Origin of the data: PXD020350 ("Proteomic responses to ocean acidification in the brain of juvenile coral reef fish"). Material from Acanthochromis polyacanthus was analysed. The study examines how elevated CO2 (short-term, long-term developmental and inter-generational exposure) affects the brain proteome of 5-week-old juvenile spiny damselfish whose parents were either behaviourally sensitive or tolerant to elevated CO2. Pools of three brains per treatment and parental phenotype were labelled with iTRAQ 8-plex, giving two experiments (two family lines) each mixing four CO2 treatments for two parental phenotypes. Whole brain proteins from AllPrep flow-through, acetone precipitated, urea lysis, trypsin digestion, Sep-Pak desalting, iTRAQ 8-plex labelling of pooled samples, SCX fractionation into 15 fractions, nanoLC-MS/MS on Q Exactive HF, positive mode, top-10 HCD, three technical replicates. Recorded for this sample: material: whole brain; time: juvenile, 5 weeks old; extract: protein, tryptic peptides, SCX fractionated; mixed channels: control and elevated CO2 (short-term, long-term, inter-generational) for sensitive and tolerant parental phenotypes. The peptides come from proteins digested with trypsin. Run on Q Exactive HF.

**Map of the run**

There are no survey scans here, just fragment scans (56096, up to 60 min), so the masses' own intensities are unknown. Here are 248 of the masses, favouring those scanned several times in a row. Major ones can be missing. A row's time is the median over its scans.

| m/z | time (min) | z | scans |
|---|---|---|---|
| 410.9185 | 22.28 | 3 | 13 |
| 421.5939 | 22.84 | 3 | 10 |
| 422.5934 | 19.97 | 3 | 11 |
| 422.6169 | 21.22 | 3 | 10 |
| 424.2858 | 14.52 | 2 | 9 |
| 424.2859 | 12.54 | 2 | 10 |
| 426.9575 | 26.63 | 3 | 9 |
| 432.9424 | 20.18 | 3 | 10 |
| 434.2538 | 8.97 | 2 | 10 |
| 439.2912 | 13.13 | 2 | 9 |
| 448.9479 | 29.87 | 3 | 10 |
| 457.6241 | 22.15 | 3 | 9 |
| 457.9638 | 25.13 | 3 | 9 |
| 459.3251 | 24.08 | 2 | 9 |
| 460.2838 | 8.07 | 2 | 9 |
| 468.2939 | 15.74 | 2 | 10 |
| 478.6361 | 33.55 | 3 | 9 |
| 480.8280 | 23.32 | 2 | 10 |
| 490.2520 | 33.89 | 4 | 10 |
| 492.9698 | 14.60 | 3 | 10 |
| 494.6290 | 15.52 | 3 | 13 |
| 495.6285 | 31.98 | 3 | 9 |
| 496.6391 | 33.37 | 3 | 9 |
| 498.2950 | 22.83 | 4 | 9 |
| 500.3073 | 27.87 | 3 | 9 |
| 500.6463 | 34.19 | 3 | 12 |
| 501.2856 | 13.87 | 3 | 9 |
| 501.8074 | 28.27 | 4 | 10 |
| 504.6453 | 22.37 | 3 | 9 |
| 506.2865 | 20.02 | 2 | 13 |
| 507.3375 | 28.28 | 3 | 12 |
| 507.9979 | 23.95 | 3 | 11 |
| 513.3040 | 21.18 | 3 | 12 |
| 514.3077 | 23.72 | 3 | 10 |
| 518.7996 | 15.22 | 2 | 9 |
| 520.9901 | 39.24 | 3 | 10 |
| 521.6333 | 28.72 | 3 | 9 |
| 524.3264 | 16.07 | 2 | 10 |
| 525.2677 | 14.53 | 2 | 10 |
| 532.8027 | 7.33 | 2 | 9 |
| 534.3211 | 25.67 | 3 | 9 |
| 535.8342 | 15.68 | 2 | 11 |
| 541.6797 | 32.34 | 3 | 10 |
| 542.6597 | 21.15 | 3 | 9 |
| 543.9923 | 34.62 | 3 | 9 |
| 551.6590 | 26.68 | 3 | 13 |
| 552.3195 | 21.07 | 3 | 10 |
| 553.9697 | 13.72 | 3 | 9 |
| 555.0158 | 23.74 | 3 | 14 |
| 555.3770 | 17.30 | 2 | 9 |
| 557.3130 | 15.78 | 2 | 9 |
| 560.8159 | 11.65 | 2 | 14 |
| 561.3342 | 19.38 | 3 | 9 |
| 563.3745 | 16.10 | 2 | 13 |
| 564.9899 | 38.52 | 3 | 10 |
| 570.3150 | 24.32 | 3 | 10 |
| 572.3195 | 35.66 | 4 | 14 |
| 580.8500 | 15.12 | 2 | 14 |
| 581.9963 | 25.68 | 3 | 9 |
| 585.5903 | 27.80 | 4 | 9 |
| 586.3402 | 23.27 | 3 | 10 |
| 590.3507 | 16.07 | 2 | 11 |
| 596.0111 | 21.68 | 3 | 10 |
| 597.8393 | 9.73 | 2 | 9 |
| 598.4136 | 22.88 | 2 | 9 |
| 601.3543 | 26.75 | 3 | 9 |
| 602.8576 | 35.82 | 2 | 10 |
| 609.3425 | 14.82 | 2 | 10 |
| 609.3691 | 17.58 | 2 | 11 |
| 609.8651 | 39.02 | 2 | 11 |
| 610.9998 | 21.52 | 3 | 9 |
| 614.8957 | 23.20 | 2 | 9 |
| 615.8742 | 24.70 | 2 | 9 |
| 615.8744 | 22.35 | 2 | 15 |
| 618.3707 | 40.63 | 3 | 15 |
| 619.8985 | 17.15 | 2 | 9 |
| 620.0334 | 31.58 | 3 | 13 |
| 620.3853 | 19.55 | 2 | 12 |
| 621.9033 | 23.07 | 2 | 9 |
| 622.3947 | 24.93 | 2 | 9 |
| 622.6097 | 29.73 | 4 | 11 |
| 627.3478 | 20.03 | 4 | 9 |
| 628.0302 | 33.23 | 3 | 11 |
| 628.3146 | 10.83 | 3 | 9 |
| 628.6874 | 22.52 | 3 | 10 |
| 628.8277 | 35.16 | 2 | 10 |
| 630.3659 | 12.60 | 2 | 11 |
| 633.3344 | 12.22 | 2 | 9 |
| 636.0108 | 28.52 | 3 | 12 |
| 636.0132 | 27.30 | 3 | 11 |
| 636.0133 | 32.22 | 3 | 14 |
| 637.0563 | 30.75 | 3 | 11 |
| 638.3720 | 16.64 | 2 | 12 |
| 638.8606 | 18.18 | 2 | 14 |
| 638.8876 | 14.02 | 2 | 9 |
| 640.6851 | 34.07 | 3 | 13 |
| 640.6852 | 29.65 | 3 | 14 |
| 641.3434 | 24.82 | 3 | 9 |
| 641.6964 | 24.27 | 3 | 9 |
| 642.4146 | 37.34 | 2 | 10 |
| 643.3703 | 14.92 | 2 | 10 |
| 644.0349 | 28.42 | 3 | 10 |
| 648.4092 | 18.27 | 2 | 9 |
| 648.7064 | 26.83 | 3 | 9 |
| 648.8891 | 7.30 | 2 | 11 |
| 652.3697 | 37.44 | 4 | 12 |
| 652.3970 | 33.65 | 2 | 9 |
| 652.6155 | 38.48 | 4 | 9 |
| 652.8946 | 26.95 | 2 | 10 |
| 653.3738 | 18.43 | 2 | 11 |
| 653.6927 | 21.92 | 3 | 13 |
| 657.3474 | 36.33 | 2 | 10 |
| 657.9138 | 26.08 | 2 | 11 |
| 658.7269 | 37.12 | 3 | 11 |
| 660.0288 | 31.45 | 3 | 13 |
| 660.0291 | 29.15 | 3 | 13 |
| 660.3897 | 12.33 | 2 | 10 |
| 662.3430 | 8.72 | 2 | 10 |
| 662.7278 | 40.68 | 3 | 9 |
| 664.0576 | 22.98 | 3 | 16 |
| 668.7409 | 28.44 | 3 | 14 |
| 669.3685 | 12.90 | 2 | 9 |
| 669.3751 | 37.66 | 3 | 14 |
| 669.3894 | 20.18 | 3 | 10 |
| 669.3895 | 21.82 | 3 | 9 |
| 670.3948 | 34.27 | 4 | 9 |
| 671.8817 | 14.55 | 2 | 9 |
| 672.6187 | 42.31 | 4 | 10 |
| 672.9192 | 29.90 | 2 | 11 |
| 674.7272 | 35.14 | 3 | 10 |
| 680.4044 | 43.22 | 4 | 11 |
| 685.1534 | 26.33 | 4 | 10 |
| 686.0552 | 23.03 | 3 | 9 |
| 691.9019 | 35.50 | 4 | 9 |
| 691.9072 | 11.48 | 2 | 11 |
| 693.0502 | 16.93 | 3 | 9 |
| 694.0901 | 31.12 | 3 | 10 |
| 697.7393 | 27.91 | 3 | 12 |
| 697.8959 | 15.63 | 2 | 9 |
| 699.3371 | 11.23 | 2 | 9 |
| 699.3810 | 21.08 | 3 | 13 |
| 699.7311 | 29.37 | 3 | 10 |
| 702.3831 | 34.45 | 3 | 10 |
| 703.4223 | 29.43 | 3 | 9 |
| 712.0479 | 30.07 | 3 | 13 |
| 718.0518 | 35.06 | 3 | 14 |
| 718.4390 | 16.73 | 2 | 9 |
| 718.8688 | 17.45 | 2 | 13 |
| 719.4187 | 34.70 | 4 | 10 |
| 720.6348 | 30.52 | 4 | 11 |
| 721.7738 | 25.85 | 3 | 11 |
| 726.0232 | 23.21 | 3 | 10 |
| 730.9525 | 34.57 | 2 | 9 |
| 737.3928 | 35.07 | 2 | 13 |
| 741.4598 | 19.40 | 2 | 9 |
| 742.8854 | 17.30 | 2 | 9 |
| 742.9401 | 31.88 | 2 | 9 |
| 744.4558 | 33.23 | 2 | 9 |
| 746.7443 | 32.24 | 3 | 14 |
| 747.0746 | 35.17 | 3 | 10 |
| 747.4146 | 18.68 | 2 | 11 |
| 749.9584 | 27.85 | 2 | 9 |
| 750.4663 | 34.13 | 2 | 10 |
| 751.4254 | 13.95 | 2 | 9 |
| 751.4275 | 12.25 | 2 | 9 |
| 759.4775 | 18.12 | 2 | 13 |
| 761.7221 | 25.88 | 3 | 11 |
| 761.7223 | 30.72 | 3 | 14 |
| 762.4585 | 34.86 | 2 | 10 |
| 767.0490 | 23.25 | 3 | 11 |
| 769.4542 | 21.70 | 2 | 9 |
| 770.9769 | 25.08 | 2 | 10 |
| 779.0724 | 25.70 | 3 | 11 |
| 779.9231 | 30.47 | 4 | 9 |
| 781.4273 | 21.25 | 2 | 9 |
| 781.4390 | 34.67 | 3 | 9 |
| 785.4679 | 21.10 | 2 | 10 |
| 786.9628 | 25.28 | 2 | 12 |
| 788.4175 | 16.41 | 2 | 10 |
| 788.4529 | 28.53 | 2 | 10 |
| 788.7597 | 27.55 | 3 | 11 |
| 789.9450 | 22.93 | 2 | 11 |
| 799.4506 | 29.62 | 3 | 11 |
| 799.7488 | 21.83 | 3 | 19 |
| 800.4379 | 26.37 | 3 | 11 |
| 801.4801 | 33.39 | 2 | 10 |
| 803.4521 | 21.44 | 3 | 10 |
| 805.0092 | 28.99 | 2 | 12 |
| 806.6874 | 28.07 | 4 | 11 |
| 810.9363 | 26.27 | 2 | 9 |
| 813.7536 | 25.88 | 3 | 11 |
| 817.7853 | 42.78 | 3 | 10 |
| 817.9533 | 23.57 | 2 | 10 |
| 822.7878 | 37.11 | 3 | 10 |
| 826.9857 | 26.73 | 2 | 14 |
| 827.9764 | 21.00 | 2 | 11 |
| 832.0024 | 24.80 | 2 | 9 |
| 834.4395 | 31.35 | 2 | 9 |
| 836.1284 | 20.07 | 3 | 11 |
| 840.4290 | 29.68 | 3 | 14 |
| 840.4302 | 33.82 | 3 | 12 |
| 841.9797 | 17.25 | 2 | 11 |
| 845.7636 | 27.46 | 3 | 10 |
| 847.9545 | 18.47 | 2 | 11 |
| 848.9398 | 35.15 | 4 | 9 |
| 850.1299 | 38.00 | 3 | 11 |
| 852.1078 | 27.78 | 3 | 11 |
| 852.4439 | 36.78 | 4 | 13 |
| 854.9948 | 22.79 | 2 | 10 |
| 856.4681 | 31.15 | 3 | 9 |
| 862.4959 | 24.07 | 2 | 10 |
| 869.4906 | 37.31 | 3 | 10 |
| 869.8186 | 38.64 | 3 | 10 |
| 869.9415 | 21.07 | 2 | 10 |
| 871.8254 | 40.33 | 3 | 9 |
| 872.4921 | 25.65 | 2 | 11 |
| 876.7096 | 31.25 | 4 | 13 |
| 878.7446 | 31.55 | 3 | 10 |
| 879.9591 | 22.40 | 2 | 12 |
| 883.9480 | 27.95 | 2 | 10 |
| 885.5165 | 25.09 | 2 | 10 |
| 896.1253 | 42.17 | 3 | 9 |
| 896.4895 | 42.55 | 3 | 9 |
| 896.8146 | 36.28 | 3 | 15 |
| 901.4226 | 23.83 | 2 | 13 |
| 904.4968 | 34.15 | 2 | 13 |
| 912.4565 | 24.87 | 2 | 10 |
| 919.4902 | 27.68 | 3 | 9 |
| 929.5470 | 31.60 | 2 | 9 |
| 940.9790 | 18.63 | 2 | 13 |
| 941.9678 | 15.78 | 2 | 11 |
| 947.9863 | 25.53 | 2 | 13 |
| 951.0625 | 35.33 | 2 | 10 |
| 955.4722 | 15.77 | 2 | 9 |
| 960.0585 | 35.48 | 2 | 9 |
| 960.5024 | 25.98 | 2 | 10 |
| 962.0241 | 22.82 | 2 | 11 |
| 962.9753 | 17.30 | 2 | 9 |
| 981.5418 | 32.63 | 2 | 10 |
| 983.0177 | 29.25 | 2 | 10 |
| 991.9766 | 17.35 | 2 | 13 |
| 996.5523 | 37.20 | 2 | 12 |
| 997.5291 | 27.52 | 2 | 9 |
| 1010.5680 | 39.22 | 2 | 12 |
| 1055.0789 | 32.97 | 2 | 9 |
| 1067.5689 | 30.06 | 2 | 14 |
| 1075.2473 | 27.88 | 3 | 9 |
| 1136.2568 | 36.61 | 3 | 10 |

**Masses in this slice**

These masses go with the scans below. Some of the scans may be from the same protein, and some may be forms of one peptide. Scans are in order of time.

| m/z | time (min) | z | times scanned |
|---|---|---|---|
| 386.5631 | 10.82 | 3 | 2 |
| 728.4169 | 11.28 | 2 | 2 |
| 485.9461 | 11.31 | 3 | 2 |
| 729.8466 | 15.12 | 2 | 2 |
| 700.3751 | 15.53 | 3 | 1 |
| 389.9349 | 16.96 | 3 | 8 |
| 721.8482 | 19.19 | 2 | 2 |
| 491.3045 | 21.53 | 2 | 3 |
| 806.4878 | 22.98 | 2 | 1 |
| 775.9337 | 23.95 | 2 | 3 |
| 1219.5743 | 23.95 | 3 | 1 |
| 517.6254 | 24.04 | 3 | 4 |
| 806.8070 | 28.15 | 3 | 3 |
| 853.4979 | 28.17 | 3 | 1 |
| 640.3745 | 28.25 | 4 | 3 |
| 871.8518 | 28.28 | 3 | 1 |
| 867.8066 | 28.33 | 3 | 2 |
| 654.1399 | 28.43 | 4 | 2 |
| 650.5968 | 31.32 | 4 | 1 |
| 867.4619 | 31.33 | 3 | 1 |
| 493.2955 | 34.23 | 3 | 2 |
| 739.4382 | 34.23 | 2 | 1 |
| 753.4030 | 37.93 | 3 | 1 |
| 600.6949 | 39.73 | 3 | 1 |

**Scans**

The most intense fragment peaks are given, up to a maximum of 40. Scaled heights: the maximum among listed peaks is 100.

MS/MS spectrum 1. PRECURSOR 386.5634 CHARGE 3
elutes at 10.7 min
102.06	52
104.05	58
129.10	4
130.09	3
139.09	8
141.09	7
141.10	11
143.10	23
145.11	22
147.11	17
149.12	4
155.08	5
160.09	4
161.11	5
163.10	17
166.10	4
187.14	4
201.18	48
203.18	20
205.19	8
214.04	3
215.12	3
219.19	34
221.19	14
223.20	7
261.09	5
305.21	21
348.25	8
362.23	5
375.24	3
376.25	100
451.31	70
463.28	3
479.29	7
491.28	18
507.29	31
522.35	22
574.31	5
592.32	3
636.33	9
Matched peaks: no assignments
Candidate sequences: not identified

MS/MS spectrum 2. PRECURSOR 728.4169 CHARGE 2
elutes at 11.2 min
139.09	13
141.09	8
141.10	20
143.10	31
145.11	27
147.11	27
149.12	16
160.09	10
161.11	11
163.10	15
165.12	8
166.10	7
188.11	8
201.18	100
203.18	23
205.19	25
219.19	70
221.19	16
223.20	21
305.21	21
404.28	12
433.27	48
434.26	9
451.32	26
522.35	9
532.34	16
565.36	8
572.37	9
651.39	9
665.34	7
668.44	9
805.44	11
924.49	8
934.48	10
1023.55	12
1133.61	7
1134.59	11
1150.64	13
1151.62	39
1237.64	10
Matched peaks: 451.32 -> y1 +K(+304.21); 522.35 -> y2 +A; 651.39 -> y3 +E; 924.49 -> y6 +SAD; 1023.55 -> y7 +V; 433.27 -> b1 +(+304.21)-Q; 532.34 -> b2 +V; 805.44 -> b5 +SAD; 934.48 -> b6 +E; 305.21 -> intact tag
Candidate sequences:
* (+304.21)-QVSADEAK(+304.21), 99%
Source protein: small monomeric GTPase (A0A3Q1F6N8)

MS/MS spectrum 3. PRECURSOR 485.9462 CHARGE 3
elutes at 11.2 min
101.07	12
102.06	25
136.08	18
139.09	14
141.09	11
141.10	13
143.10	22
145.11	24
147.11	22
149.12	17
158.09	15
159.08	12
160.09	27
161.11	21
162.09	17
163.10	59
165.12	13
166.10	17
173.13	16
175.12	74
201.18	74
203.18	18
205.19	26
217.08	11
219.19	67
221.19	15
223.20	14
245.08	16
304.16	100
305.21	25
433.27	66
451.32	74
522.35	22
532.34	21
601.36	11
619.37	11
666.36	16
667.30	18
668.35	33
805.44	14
The same neutral mass as scan 2, at another charge and at about the same time. Recurring here: that scan's b1, b2, y1 and y2.
Matched peaks: 451.32 -> y1 +K(+304.21); 522.35 -> y2 +A; 433.27 -> b1 +(+304.21)-Q; 532.34 -> b2 +V; 619.37 -> b3 +S; 601.36 -> b3-H2O; 101.07 -> Q immonium; 102.06 -> E immonium; 305.21 -> intact tag
Candidate sequences:
* (+304.21)-QVSADEAK(+304.21), 99%
Source protein: small monomeric GTPase (A0A3Q1F6N8)

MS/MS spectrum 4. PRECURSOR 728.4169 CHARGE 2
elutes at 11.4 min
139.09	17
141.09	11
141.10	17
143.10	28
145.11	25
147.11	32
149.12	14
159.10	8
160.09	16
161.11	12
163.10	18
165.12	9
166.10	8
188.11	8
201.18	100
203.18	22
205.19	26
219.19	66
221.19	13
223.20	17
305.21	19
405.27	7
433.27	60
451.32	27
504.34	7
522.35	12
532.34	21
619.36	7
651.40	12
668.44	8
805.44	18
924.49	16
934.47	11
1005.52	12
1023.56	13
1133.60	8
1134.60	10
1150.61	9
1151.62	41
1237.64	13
Same precursor as scan 2 and at about the same time. Recurring here: scan 2's b2, b5, b6, y1, y2, y3, y6 and y7.
Matched peaks: 451.32 -> y1 +K(+304.21); 522.35 -> y2 +A; 651.40 -> y3 +E; 924.49 -> y6 +SAD; 1023.56 -> y7 +V; 433.27 -> b1 +(+304.21)-Q; 532.34 -> b2 +V; 619.36 -> b3 +S; 805.44 -> b5 +AD; 934.47 -> b6 +E; 1005.52 -> b7 +A; 405.27 -> a1; 504.34 -> a2; 305.21 -> intact tag
Candidate sequences:
* (+304.21)-QVSADEAK(+304.21), 99%
Source protein: small monomeric GTPase (A0A3Q1F6N8)

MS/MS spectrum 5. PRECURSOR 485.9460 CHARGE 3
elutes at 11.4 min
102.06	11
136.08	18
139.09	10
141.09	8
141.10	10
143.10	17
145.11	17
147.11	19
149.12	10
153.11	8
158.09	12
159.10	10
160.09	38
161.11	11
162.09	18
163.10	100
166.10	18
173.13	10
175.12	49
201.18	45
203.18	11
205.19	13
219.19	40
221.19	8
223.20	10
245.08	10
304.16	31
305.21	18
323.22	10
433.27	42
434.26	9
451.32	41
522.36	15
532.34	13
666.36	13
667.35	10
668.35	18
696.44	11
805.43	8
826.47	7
The same precursor as scan 3 and at about the same time. Recurring here: scan 3's b1, b2, y1 and y2.
Matched peaks: 451.32 -> y1 +K(+304.21); 522.36 -> y2 +A; 433.27 -> b1 +(+304.21)-Q; 532.34 -> b2 +V; 805.43 -> b5 +SAD; 102.06 -> E immonium; 305.21 -> intact tag
Candidate sequences:
* (+304.21)-QVSADEAK(+304.21), 99%
Source protein: small monomeric GTPase (A0A3Q1F6N8)

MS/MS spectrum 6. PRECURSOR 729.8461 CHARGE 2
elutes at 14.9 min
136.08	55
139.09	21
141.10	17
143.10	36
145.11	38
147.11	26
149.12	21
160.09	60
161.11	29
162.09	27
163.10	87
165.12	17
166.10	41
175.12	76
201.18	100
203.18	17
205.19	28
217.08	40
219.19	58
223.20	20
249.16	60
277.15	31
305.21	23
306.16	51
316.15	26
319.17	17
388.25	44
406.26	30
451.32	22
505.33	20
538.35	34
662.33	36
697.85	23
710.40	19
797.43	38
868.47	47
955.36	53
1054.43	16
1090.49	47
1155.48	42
Matched peaks: 175.12 -> y1 +R; 306.16 -> y2 +M; 662.33 -> y5 +NLE; 697.85 -> precursor-CH4SO^2
Candidate sequences:
* (+304.21)-M(+15.99)ETDNLEMR, 90%
Source protein: Dynactin 3 (p22) (A0A3Q1FXZ8)

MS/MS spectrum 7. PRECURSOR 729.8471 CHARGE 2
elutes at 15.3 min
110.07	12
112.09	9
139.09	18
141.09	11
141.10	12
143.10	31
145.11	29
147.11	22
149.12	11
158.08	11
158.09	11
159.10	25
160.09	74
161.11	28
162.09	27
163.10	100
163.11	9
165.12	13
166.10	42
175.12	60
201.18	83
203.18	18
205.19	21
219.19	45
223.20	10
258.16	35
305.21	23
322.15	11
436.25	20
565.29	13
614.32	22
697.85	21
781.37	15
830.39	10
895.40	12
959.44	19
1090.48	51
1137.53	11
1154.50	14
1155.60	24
Matched peaks: 175.12 -> y1 +R; 322.15 -> y2 +M(+15.99); 436.25 -> b1 +(+304.21)-M; 565.29 -> b2 +E; 781.37 -> b4 +TD; 895.40 -> b5 +N; 1137.53 -> b7 +LE; 158.09 -> y1-NH3; 258.16 -> y2-CH4SO; 614.32 -> y5-CH4SO; 830.39 -> y7-CH4SO; 959.44 -> y8-CH4SO; 697.85 -> precursor-CH4SO^2; 112.09 -> R-NH3 immonium; 305.21 -> intact tag
Candidate sequences:
* (+304.21)-METDNLEM(+15.99)R, 90%
Source protein: Dynactin 3 (p22) (A0A3Q1FXZ8)

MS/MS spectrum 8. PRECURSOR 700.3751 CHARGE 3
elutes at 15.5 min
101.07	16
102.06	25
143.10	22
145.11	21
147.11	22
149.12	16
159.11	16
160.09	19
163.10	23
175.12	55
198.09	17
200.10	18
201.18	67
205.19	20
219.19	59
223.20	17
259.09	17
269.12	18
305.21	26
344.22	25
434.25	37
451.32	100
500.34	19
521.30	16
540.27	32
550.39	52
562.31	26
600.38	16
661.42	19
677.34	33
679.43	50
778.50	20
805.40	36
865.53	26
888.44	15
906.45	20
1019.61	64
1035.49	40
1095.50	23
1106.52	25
Matched peaks: 451.32 -> y1 +K(+304.21); 550.39 -> y2 +V; 679.43 -> y3 +E; 778.50 -> y4 +V; 865.53 -> y5 +S; 434.25 -> b1 +(+304.21)-E; 562.31 -> b2 +Q; 677.34 -> b3 +D; 805.40 -> b4 +Q; 906.45 -> b5 +T; 1035.49 -> b6 +E; 1106.52 -> b7 +A; 661.42 -> y3-H2O; 888.44 -> b5-H2O; 200.10 -> internal AQ; 101.07 -> Q immonium; 102.06 -> E immonium; 305.21 -> intact tag
Candidate sequences:
* (+304.21)-EQDQTEAQSVEVK(+304.21), 99%
Source protein: Dynactin 3 (p22) (A0A3Q1FXZ8)

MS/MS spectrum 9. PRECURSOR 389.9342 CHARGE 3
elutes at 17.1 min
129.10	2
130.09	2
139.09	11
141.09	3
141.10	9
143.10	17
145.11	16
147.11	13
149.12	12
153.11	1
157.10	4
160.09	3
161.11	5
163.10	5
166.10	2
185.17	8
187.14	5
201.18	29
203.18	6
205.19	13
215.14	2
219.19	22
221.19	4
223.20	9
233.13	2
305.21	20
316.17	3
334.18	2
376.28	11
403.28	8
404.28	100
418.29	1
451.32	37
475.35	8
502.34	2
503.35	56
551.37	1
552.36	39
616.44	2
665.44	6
Matched peaks: no assignments
Candidate sequences: none found

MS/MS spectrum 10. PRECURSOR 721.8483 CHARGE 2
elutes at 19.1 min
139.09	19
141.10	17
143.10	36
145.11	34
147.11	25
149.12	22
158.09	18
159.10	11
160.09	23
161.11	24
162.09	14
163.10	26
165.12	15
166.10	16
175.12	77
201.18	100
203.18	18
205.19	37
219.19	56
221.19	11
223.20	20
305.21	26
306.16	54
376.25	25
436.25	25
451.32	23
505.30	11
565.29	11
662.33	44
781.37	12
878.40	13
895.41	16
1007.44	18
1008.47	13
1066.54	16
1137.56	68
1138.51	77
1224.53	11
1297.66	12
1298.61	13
Against scan 6, the neutral mass is about 16.00 Da lighter. The peaks in common include that scan's y1, y2 and y5.
Matched peaks: 175.12 -> y1 +R; 306.16 -> y2 +M; 662.33 -> y5 +NLE; 878.40 -> y7 +TD; 1007.44 -> y8 +E; 436.25 -> b1 +(+304.21)-M; 565.29 -> b2 +E; 781.37 -> b4 +TD; 895.41 -> b5 +N; 158.09 -> y1-NH3; 305.21 -> intact tag
Candidate sequences:
* (+304.21)-METDNLEMR, 99%
Source protein: Dynactin 3 (p22) (A0A3Q1FXZ8)

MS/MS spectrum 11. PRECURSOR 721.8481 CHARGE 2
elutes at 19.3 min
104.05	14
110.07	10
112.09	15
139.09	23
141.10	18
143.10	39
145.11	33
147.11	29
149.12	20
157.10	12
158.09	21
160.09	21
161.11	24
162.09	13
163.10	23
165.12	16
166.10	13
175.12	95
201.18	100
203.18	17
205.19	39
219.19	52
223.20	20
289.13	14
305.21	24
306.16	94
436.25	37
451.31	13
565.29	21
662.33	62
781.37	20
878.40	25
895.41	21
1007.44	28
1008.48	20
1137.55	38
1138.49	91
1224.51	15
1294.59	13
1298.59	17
The same precursor as scan 10 and at about the same time. The peaks in common include that scan's b2, b4, b5, y1, y2, y5, y7 and y8.
Matched peaks: 175.12 -> y1 +R; 306.16 -> y2 +M; 662.33 -> y5 +NLE; 878.40 -> y7 +TD; 1007.44 -> y8 +E; 436.25 -> b1 +(+304.21)-M; 565.29 -> b2 +E; 781.37 -> b4 +TD; 895.41 -> b5 +N; 1137.55 -> b7 +LE; 158.09 -> y1-NH3; 289.13 -> y2-NH3; 104.05 -> M immonium; 112.09 -> R-NH3 immonium; 305.21 -> intact tag
Candidate sequences:
* (+304.21)-METDNLEMR, 99%
Source protein: Dynactin 3 (p22) (A0A3Q1FXZ8)

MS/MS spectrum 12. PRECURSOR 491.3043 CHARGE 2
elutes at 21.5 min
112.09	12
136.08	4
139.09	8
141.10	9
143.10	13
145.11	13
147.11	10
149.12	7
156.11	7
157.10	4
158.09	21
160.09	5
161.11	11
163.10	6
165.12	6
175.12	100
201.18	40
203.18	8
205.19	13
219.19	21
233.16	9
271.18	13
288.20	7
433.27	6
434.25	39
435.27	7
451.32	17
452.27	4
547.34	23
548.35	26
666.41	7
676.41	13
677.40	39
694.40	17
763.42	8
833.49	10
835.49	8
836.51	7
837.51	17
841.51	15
Matched peaks: no assignments
Candidate sequences: not identified

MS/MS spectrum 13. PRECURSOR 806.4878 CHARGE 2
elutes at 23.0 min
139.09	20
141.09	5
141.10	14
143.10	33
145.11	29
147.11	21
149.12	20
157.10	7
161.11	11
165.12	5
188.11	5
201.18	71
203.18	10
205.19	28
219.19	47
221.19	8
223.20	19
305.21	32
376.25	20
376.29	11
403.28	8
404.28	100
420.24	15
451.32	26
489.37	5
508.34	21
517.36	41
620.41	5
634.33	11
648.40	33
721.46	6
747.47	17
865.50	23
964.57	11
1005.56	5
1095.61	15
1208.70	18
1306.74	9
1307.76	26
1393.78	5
Matched peaks: 451.32 -> y1 +K(+304.21); 508.34 -> y2 +G; 721.46 -> y5 +GGV; 865.50 -> y7 +GS; 964.57 -> y8 +V; 1095.61 -> y9 +M; 1208.70 -> y10 +I; 404.28 -> b1 +(+304.21)-V; 517.36 -> b2 +I; 648.40 -> b3 +M; 747.47 -> b4 +V; 1005.56 -> b8; 376.29 -> a1; 489.37 -> a2; 620.41 -> a3; 157.10 -> internal VG; 305.21 -> intact tag
Candidate sequences:
* (+304.21)-VIMVGSGGVGK(+304.21), 99%
Source protein: small monomeric GTPase (A0A3Q1F6N8)

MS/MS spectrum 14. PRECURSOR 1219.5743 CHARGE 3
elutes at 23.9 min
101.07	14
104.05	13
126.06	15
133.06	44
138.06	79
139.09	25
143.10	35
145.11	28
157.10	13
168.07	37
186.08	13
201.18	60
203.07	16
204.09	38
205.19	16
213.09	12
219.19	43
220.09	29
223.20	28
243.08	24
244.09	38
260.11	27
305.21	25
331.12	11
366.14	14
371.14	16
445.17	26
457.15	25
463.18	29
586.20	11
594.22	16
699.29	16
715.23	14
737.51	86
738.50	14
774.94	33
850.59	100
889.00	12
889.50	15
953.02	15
Matched peaks: 133.06 -> y1 +N; 220.09 -> y2 +S; 463.18 -> y4 +QD; 594.22 -> y5 +M; 737.51 -> b1 +(+304.21)-K(+304.21); 850.59 -> b2 +I; 774.94 -> b9^2; 889.00 -> b11^2 +VE; 953.02 -> b12^2 +Q; 203.07 -> y2-NH3; 445.17 -> y4-H2O; 331.12 -> internal QDS; 457.15 -> internal PDED; 715.23 -> internal PDEDEE; 101.07 -> Q immonium; 104.05 -> M immonium; 889.50 -> b11^2+i
Candidate sequences:
* (+304.21)-K(+304.21)IPGEQTADVEQPDEDEEASGVEMQDSN with an M+1 precursor, 90%
Source protein: Protein LBH-like (A0A3Q1FIY2)

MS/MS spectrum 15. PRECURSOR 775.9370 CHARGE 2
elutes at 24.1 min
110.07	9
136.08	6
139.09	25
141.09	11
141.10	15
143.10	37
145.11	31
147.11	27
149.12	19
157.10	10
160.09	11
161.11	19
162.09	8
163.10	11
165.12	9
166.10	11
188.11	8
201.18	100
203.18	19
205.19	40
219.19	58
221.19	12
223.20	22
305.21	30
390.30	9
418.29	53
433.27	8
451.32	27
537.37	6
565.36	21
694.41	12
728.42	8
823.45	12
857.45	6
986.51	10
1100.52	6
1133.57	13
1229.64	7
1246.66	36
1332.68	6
Matched peaks: 451.32 -> y1 +K(+304.21); 728.42 -> y3 +YN; 857.45 -> y4 +E; 1133.57 -> y6 +FE; 418.29 -> b1 +(+304.21)-L; 565.36 -> b2 +F; 694.41 -> b3 +E; 823.45 -> b4 +E; 986.51 -> b5 +Y; 390.30 -> a1; 537.37 -> a2; 136.08 -> Y immonium; 305.21 -> intact tag
Candidate sequences:
* (+304.21)-LFEEYNK(+304.21), 99%
Source protein: Dynactin 3 (p22) (A0A3Q1FXZ8)

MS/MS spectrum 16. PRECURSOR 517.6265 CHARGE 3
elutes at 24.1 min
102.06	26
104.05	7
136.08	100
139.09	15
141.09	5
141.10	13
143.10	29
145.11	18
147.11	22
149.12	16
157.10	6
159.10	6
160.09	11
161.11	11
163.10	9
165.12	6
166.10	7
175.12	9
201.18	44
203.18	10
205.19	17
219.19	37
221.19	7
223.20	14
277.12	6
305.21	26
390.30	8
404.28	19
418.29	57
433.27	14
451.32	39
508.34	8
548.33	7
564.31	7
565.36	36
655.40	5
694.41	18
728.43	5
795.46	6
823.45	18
The same neutral mass as scan 15, in a different charge state and at about the same time. Shared peaks include that scan's b1, b2, b3, b4, y1 and y3.
Matched peaks: 451.32 -> y1 +K(+304.21); 728.43 -> y3 +YN; 418.29 -> b1 +(+304.21)-L; 565.36 -> b2 +F; 694.41 -> b3 +E; 823.45 -> b4 +E; 548.33 -> y2-NH3; 390.30 -> a1; 102.06 -> E immonium; 136.08 -> Y immonium; 305.21 -> intact tag
Candidate sequences:
* (+304.21)-LFEEYNK(+304.21), 95%
Source protein: Dynactin 3 (p22) (A0A3Q1FXZ8)

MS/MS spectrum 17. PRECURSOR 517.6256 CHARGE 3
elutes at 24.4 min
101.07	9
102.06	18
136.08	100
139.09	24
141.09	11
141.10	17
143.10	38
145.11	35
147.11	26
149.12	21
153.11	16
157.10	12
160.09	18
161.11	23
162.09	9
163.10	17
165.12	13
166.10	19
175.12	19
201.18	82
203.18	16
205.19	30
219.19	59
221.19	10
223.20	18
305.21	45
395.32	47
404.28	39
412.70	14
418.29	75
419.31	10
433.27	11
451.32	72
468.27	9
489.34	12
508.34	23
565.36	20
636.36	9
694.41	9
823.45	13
Same precursor as scan 16 and at about the same time. Recurring here: that scan's b1, b2, b3, b4 and y1.
Matched peaks: 451.32 -> y1 +K(+304.21); 418.29 -> b1 +(+304.21)-L; 565.36 -> b2 +F; 694.41 -> b3 +E; 823.45 -> b4 +E; 102.06 -> E immonium; 136.08 -> Y immonium; 305.21 -> intact tag
Candidate sequences:
* (+304.21)-LFEEYNK(+304.21), 98%
Source protein: Dynactin 3 (p22) (A0A3Q1FXZ8)

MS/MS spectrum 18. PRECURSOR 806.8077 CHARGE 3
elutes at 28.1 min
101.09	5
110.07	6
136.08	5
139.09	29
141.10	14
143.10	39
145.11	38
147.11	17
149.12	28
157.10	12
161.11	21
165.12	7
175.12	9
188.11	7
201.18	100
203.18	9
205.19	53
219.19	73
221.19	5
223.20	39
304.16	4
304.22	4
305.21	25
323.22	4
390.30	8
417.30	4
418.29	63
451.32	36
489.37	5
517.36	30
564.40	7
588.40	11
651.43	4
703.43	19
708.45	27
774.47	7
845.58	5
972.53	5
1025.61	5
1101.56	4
Matched peaks: no assignments
Candidate sequences: no reliable match

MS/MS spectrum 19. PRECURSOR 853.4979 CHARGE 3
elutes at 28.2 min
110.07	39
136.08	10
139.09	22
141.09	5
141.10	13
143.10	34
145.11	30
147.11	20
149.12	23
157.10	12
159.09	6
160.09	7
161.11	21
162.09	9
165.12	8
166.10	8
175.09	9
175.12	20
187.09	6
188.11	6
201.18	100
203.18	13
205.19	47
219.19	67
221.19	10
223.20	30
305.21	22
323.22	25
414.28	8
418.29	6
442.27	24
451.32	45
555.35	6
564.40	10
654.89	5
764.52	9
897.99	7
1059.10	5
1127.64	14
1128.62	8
Matched peaks: 451.32 -> y1 +K(+304.21); 564.40 -> y2 +I; 764.52 -> y4 +SL; 1059.10 -> y16^2; 442.27 -> b1 +(+304.21)-H; 555.35 -> b2 +L; 654.89 -> b9^2; 897.99 -> b13^2; 414.28 -> a1; 110.07 -> H immonium; 305.21 -> intact tag
Candidate sequences:
* (+304.21)-HLQLAIRGDEELDSLIK(+304.21), 90%
Source protein: Histone H2A (A0A3Q1ERV8)

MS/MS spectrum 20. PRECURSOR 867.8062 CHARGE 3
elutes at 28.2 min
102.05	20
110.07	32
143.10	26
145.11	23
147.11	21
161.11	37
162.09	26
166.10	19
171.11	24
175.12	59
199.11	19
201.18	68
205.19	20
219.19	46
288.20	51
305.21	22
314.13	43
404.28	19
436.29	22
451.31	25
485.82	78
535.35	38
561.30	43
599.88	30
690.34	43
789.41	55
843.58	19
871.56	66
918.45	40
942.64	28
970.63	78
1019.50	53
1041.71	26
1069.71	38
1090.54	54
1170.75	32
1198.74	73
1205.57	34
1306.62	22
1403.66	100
Matched peaks: 175.12 -> y1 +R; 288.20 -> y2 +L; 561.30 -> y5 +SGE; 690.34 -> y6 +E; 789.41 -> y7 +V; 918.45 -> y8 +E; 1019.50 -> y9 +T; 1090.54 -> y10 +A; 1205.57 -> y11 +D; 1306.62 -> y12 +T; 1403.66 -> y13 +P; 871.56 -> b5; 436.29 -> b5^2; 970.63 -> b6 +V; 485.82 -> b6^2; 1069.71 -> b7 +V; 535.35 -> b7^2; 1198.74 -> b8 +E; 599.88 -> b8^2; 942.64 -> a6; 1041.71 -> a7; 1170.75 -> a8; 171.11 -> internal PT-CO; 199.11 -> internal PT; 314.13 -> internal PTD; 102.05 -> E immonium; 305.21 -> intact tag
Candidate sequences:
* (+304.21)-RLPSIVVEPTDATEVESGELR, 99%
Source protein: Protein LBH-like (A0A3Q1FIY2)

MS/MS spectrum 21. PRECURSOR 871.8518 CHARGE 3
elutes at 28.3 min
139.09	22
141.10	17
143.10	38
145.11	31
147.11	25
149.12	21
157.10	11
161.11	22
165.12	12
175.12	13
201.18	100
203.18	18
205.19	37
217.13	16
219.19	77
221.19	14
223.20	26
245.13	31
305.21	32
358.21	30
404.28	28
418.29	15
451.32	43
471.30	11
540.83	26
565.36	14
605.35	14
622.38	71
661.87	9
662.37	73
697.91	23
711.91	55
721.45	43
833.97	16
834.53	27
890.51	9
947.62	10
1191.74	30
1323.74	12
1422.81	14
Matched peaks: 451.32 -> y1 +K(+304.21); 565.36 -> y2 +N; 622.38 -> y3 +G; 721.45 -> y4 +V; 834.53 -> y5 +L; 947.62 -> y6 +L; 1191.74 -> y8 +PF; 404.28 -> b1 +(+304.21)-V; 540.83 -> b4^2 +K(+304.21)ED; 605.35 -> b5^2 +E; 1323.74 -> b6 +N; 662.37 -> b6^2; 1422.81 -> b7 +V; 711.91 -> b7^2; 833.97 -> b9^2 +PF; 890.51 -> b10^2 +L; 157.10 -> internal VG; 217.13 -> internal PF-CO; 245.13 -> internal PF; 358.21 -> internal PFL; 471.30 -> internal PFLL; 305.21 -> intact tag
Candidate sequences:
* (+304.21)-VK(+304.21)EDENVPFLLVGNK(+304.21), 99%
Source protein: small monomeric GTPase (A0A3Q1F6N8)

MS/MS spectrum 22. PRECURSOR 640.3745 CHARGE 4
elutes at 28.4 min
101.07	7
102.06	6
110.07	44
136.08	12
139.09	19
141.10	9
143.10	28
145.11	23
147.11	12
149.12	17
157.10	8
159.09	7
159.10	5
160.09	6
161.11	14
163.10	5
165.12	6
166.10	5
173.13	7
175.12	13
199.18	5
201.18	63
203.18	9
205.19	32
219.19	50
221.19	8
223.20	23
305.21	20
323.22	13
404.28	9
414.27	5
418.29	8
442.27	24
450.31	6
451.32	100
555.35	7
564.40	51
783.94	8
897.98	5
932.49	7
Same neutral mass as scan 19, in a different charge state and at about the same time. The peaks in common include scan 19's b1, b2, b13^2, y1 and y2.
Matched peaks: 451.32 -> y1 +K(+304.21); 564.40 -> y2 +I; 442.27 -> b1 +(+304.21)-H; 555.35 -> b2 +L; 897.98 -> b13^2; 932.49 -> b14-H2O^2; 414.27 -> a1; 101.07 -> Q immonium; 102.06 -> E immonium; 110.07 -> H immonium; 305.21 -> intact tag
Candidate sequences:
* (+304.21)-HLQLAIRGDEELDSLIK(+304.21), 90%
Source protein: Histone H2A (A0A3Q1ERV8)

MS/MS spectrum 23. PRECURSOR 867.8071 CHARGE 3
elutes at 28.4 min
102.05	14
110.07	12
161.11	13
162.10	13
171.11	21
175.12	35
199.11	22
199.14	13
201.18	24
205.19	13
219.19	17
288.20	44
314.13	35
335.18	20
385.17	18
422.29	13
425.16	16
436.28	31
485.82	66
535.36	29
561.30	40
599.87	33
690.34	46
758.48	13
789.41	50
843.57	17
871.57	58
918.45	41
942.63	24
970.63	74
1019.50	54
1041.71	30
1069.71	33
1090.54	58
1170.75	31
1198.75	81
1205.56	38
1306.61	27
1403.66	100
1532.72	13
The same precursor as scan 20 and at about the same time. Recurring here: that scan's y6, y7, y8, y9, y10, y11, y12 and y13.
Matched peaks: 175.12 -> y1 +R; 288.20 -> y2 +L; 561.30 -> y5 +SGE; 690.34 -> y6 +E; 789.41 -> y7 +V; 918.45 -> y8 +E; 1019.50 -> y9 +T; 1090.54 -> y10 +A; 1205.56 -> y11 +D; 1306.61 -> y12 +T; 1403.66 -> y13 +P; 1532.72 -> y14 +E; 758.48 -> b4; 871.57 -> b5 +I; 436.28 -> b5^2; 970.63 -> b6 +V; 485.82 -> b6^2; 1069.71 -> b7 +V; 535.36 -> b7^2; 1198.75 -> b8 +E; 599.87 -> b8^2; 843.57 -> a5; 942.63 -> a6; 1041.71 -> a7; 1170.75 -> a8; 171.11 -> internal PT-CO; 199.11 -> internal PT; 199.14 -> internal VV; 314.13 -> internal PTD; 385.17 -> internal PTDA; 102.05 -> E immonium
Candidate sequences:
* (+304.21)-RLPSIVVEPTDATEVESGELR, 99%
Source protein: Protein LBH-like (A0A3Q1FIY2)

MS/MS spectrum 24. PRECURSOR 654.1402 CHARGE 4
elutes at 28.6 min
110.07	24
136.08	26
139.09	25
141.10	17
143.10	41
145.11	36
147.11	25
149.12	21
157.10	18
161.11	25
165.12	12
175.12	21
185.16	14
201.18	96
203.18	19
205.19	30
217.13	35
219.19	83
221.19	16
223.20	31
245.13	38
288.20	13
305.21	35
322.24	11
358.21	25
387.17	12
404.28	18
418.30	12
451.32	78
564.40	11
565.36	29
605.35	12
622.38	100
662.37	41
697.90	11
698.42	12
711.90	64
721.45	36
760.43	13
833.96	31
Same neutral mass as scan 21, at another charge and at about the same time. Recurring here: that scan's b5^2, b6^2, b7^2, b9^2, y1, y2, y3 and y4.
Matched peaks: 451.32 -> y1 +K(+304.21); 565.36 -> y2 +N; 622.38 -> y3 +G; 721.45 -> y4 +V; 404.28 -> b1 +(+304.21)-V; 605.35 -> b5^2; 662.37 -> b6^2 +N; 711.90 -> b7^2 +V; 760.43 -> b8^2 +P; 833.96 -> b9^2 +F; 358.21 -> internal PFL; 305.21 -> intact tag
Candidate sequences:
* (+304.21)-VK(+304.21)EDENVPFLLVGNK(+304.21), 99%
Source protein: small monomeric GTPase (A0A3Q1F6N8)

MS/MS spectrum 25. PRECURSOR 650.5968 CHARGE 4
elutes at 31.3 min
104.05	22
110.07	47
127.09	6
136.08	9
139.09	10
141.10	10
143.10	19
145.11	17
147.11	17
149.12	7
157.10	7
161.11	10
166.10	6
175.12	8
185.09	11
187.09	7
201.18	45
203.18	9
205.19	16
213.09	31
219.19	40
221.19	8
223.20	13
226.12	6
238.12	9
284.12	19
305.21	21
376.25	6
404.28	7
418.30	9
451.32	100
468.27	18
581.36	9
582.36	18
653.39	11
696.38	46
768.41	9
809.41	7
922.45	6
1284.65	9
Matched peaks: 451.32 -> y1 +K(+304.21); 582.36 -> y2 +M; 653.39 -> y3 +A; 768.41 -> y4 +D; 468.27 -> b1 +(+304.21)-Y; 581.36 -> b2 +L; 696.38 -> b3 +D; 809.41 -> b11-H2O^2; 185.09 -> internal DP-CO; 213.09 -> internal DP; 226.12 -> internal PQ; 284.12 -> internal PDA; 104.05 -> M immonium; 110.07 -> H immonium; 136.08 -> Y immonium; 305.21 -> intact tag
Candidate sequences:
* (+304.21)-YLDPQFTDHITVPDAMK(+304.21), 99%
Source protein: Dynactin 3 (p22) (A0A3Q1FXZ8)

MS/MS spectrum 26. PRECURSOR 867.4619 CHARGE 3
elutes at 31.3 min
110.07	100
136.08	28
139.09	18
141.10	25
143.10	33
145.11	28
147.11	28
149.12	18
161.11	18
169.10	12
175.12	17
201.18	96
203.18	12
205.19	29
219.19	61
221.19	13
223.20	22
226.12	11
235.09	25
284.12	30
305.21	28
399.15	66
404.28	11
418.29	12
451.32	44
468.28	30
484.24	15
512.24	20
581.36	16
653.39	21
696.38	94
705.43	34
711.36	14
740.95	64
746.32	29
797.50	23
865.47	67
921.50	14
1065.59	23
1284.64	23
Matched peaks: 451.32 -> y1 +K(+304.21); 653.39 -> y3 +AM; 865.47 -> y5 +PD; 1065.59 -> y7 +TV; 468.28 -> b1 +(+304.21)-Y; 581.36 -> b2 +L; 696.38 -> b3 +D; 921.50 -> b5 +PQ; 1284.64 -> b8 +FTD; 711.36 -> b9^2 +H; 284.12 -> internal PDA; 110.07 -> H immonium; 136.08 -> Y immonium; 305.21 -> intact tag
Candidate sequences:
* (+304.21)-YLDPQFTDHITVPDAMK(+304.21) with an M+1 precursor, 99%
Source protein: Dynactin 3 (p22) (A0A3Q1FXZ8)

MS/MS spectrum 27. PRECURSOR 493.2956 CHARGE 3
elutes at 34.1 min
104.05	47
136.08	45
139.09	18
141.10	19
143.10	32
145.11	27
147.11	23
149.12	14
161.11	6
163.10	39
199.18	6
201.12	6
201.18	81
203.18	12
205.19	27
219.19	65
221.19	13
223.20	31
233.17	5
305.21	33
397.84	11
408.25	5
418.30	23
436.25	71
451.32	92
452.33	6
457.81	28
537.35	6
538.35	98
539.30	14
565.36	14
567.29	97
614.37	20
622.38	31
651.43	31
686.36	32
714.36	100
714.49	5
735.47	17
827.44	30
Matched peaks: 451.32 -> y1 +K(+304.21); 538.35 -> y2 +S; 651.43 -> y3 +L; 436.25 -> b1 +(+304.21)-M; 567.29 -> b2 +M; 714.36 -> b3 +F; 827.44 -> b4 +L; 408.25 -> a1; 539.30 -> a2; 686.36 -> a3; 201.12 -> internal LS; 104.05 -> M immonium; 305.21 -> intact tag
Candidate sequences:
* (+304.21)-MMFLLSK(+304.21), 99%
Source protein: Dynactin 3 (p22) (A0A3Q1FXZ8)

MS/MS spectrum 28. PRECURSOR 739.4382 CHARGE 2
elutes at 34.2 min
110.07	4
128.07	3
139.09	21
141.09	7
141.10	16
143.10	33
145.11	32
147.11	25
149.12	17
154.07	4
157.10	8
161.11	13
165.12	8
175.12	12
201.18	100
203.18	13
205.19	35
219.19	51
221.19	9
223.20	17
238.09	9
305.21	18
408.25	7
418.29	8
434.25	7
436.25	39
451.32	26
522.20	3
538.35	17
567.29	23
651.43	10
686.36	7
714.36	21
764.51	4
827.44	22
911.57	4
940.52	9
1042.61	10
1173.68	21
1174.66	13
Same neutral mass as scan 27, in a different charge state and at about the same time. Recurring here: scan 27's b1, b2, b3, b4, y1, y2 and y3.
Matched peaks: 451.32 -> y1 +K(+304.21); 538.35 -> y2 +S; 651.43 -> y3 +L; 764.51 -> y4 +L; 911.57 -> y5 +F; 1042.61 -> y6 +M; 436.25 -> b1 +(+304.21)-M; 567.29 -> b2 +M; 714.36 -> b3 +F; 827.44 -> b4 +L; 940.52 -> b5 +L; 408.25 -> a1; 686.36 -> a3; 305.21 -> intact tag
Candidate sequences:
* (+304.21)-MMFLLSK(+304.21), 99%
Source protein: Dynactin 3 (p22) (A0A3Q1FXZ8)

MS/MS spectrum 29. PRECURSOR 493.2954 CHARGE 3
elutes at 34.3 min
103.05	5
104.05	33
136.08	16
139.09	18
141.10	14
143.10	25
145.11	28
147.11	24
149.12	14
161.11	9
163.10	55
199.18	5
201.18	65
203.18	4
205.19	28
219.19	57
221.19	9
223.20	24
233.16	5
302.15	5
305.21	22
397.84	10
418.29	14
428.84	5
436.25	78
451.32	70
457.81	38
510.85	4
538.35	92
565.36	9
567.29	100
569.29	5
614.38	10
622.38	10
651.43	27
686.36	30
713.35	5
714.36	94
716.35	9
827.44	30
The same precursor as scan 27 and at about the same time. Recurring here: that scan's b1, b2, b3, b4, y1, y2 and y3.
Matched peaks: 451.32 -> y1 +K(+304.21); 538.35 -> y2 +S; 651.43 -> y3 +L; 436.25 -> b1 +(+304.21)-M; 567.29 -> b2 +M; 714.36 -> b3 +F; 827.44 -> b4 +L; 686.36 -> a3; 104.05 -> M immonium; 305.21 -> intact tag
Candidate sequences:
* (+304.21)-MMFLLSK(+304.21), 99%
Source protein: Dynactin 3 (p22) (A0A3Q1FXZ8)

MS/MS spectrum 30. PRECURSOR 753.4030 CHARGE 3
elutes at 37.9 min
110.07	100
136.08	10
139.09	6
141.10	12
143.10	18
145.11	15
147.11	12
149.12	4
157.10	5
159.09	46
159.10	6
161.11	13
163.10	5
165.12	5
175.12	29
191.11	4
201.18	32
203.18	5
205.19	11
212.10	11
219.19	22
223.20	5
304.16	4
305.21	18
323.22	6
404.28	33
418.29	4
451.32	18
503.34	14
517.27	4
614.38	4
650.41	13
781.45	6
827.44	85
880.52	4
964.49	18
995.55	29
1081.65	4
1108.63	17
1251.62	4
Matched peaks: 175.12 -> y1 +R; 304.16 -> y2 +E; 517.27 -> y5 +AAA; 827.44 -> y8 +PNV; 964.49 -> y9 +H; 404.28 -> b1 +(+304.21)-V; 503.34 -> b2 +V; 650.41 -> b3 +F; 781.45 -> b4 +M; 880.52 -> b5 +V; 995.55 -> b6 +D; 1108.63 -> b7 +L; 212.10 -> internal PN; 110.07 -> H immonium; 159.09 -> W immonium; 305.21 -> intact tag
Candidate sequences:
* (+304.21)-VVFMVDLWHPNVAAAER, 99%
Source protein: Aspartate beta-hydroxylase domain-containing protein 2 (A0A3Q1FSU2)

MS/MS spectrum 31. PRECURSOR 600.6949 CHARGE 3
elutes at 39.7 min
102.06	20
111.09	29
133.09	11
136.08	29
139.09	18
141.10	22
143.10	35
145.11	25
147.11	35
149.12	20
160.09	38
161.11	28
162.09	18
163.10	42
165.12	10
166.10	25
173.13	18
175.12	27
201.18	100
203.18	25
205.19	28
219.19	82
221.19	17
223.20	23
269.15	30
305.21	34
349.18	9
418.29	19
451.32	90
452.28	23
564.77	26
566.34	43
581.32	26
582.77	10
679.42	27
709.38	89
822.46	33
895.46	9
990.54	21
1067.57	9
Matched peaks: 451.32 -> y1 +K(+304.21); 566.34 -> y2 +D; 679.42 -> y3 +L; 452.28 -> b1 +(+304.21)-F; 581.32 -> b2 +E; 709.38 -> b3 +Q; 822.46 -> b4 +I; 990.54 -> b6-H2O; 102.06 -> E immonium; 305.21 -> intact tag
Candidate sequences:
* (+304.21)-FEQIVSILDK(+304.21), 99%
Source protein: receptor protein-tyrosine kinase (A0A3Q1FT20)

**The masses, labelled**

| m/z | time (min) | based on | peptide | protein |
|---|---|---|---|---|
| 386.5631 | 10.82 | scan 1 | unknown | - |
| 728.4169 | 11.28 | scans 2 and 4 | (+304.21)-QVSADEAK(+304.21) | small monomeric GTPase (A0A3Q1F6N8) |
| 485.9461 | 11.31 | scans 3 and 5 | (+304.21)-QVSADEAK(+304.21) | small monomeric GTPase (A0A3Q1F6N8) |
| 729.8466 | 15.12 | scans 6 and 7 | (+304.21)-METDNLEM(+15.99)R | Dynactin 3 (p22) (A0A3Q1FXZ8) |
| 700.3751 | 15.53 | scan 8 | (+304.21)-EQDQTEAQSVEVK(+304.21) | Dynactin 3 (p22) (A0A3Q1FXZ8) |
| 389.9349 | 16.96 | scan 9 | unknown | - |
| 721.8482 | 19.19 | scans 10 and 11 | (+304.21)-METDNLEMR | Dynactin 3 (p22) (A0A3Q1FXZ8) |
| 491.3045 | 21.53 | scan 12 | unknown | - |
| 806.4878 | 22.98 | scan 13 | (+304.21)-VIMVGSGGVGK(+304.21) | small monomeric GTPase (A0A3Q1F6N8) |
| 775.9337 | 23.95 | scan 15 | (+304.21)-LFEEYNK(+304.21) | Dynactin 3 (p22) (A0A3Q1FXZ8) |
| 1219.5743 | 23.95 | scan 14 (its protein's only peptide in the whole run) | (+304.21)-K(+304.21)IPGEQTADVEQPDEDEEASGVEMQDSN with an M+1 precursor | Protein LBH-like (A0A3Q1FIY2) (rests on one peptide) |
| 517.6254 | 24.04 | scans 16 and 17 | (+304.21)-LFEEYNK(+304.21) | Dynactin 3 (p22) (A0A3Q1FXZ8) |
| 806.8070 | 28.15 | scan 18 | unknown | - |
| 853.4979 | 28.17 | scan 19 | (+304.21)-HLQLAIRGDEELDSLIK(+304.21) | Histone H2A (A0A3Q1ERV8) |
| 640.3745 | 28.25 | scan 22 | (+304.21)-HLQLAIRGDEELDSLIK(+304.21) | Histone H2A (A0A3Q1ERV8) |
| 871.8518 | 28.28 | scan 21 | (+304.21)-VK(+304.21)EDENVPFLLVGNK(+304.21) | small monomeric GTPase (A0A3Q1F6N8) |
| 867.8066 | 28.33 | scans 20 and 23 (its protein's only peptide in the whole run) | (+304.21)-RLPSIVVEPTDATEVESGELR | Protein LBH-like (A0A3Q1FIY2) (rests on one peptide) |
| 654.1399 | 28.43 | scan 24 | (+304.21)-VK(+304.21)EDENVPFLLVGNK(+304.21) | small monomeric GTPase (A0A3Q1F6N8) |
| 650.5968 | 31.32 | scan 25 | (+304.21)-YLDPQFTDHITVPDAMK(+304.21) | Dynactin 3 (p22) (A0A3Q1FXZ8) |
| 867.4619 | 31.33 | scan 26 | (+304.21)-YLDPQFTDHITVPDAMK(+304.21) with an M+1 precursor | Dynactin 3 (p22) (A0A3Q1FXZ8) |
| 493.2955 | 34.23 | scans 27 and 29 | (+304.21)-MMFLLSK(+304.21) | Dynactin 3 (p22) (A0A3Q1FXZ8) |
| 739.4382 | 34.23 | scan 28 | (+304.21)-MMFLLSK(+304.21) | Dynactin 3 (p22) (A0A3Q1FXZ8) |
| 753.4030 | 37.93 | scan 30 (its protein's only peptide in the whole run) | (+304.21)-VVFMVDLWHPNVAAAER | Aspartate beta-hydroxylase domain-containing protein 2 (A0A3Q1FSU2) (rests on one peptide) |
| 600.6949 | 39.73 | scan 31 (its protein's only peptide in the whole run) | (+304.21)-FEQIVSILDK(+304.21) | receptor protein-tyrosine kinase (A0A3Q1FT20) (rests on one peptide) |

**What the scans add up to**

- Scans 2, 3, 4, 5, 13, 21 and 24: 3 peptides of small monomeric GTPase (A0A3Q1F6N8). These scans cover residues 17-27, 114-128 and 136-143 of its 206 residues.
- Scans 6, 7, 8, 10, 11, 15, 16, 17, 25, 26, 27, 28 and 29: 5 peptides of Dynactin 3 (p22) (A0A3Q1FXZ8). These scans cover residues 5-13, 69-85, 138-150 and 152-165 of its 187 residues.
- Scans 14, 20 and 23: 2 peptides of Protein LBH-like (A0A3Q1FIY2). These scans cover residues 41-61 and 77-104 of its 104 residues.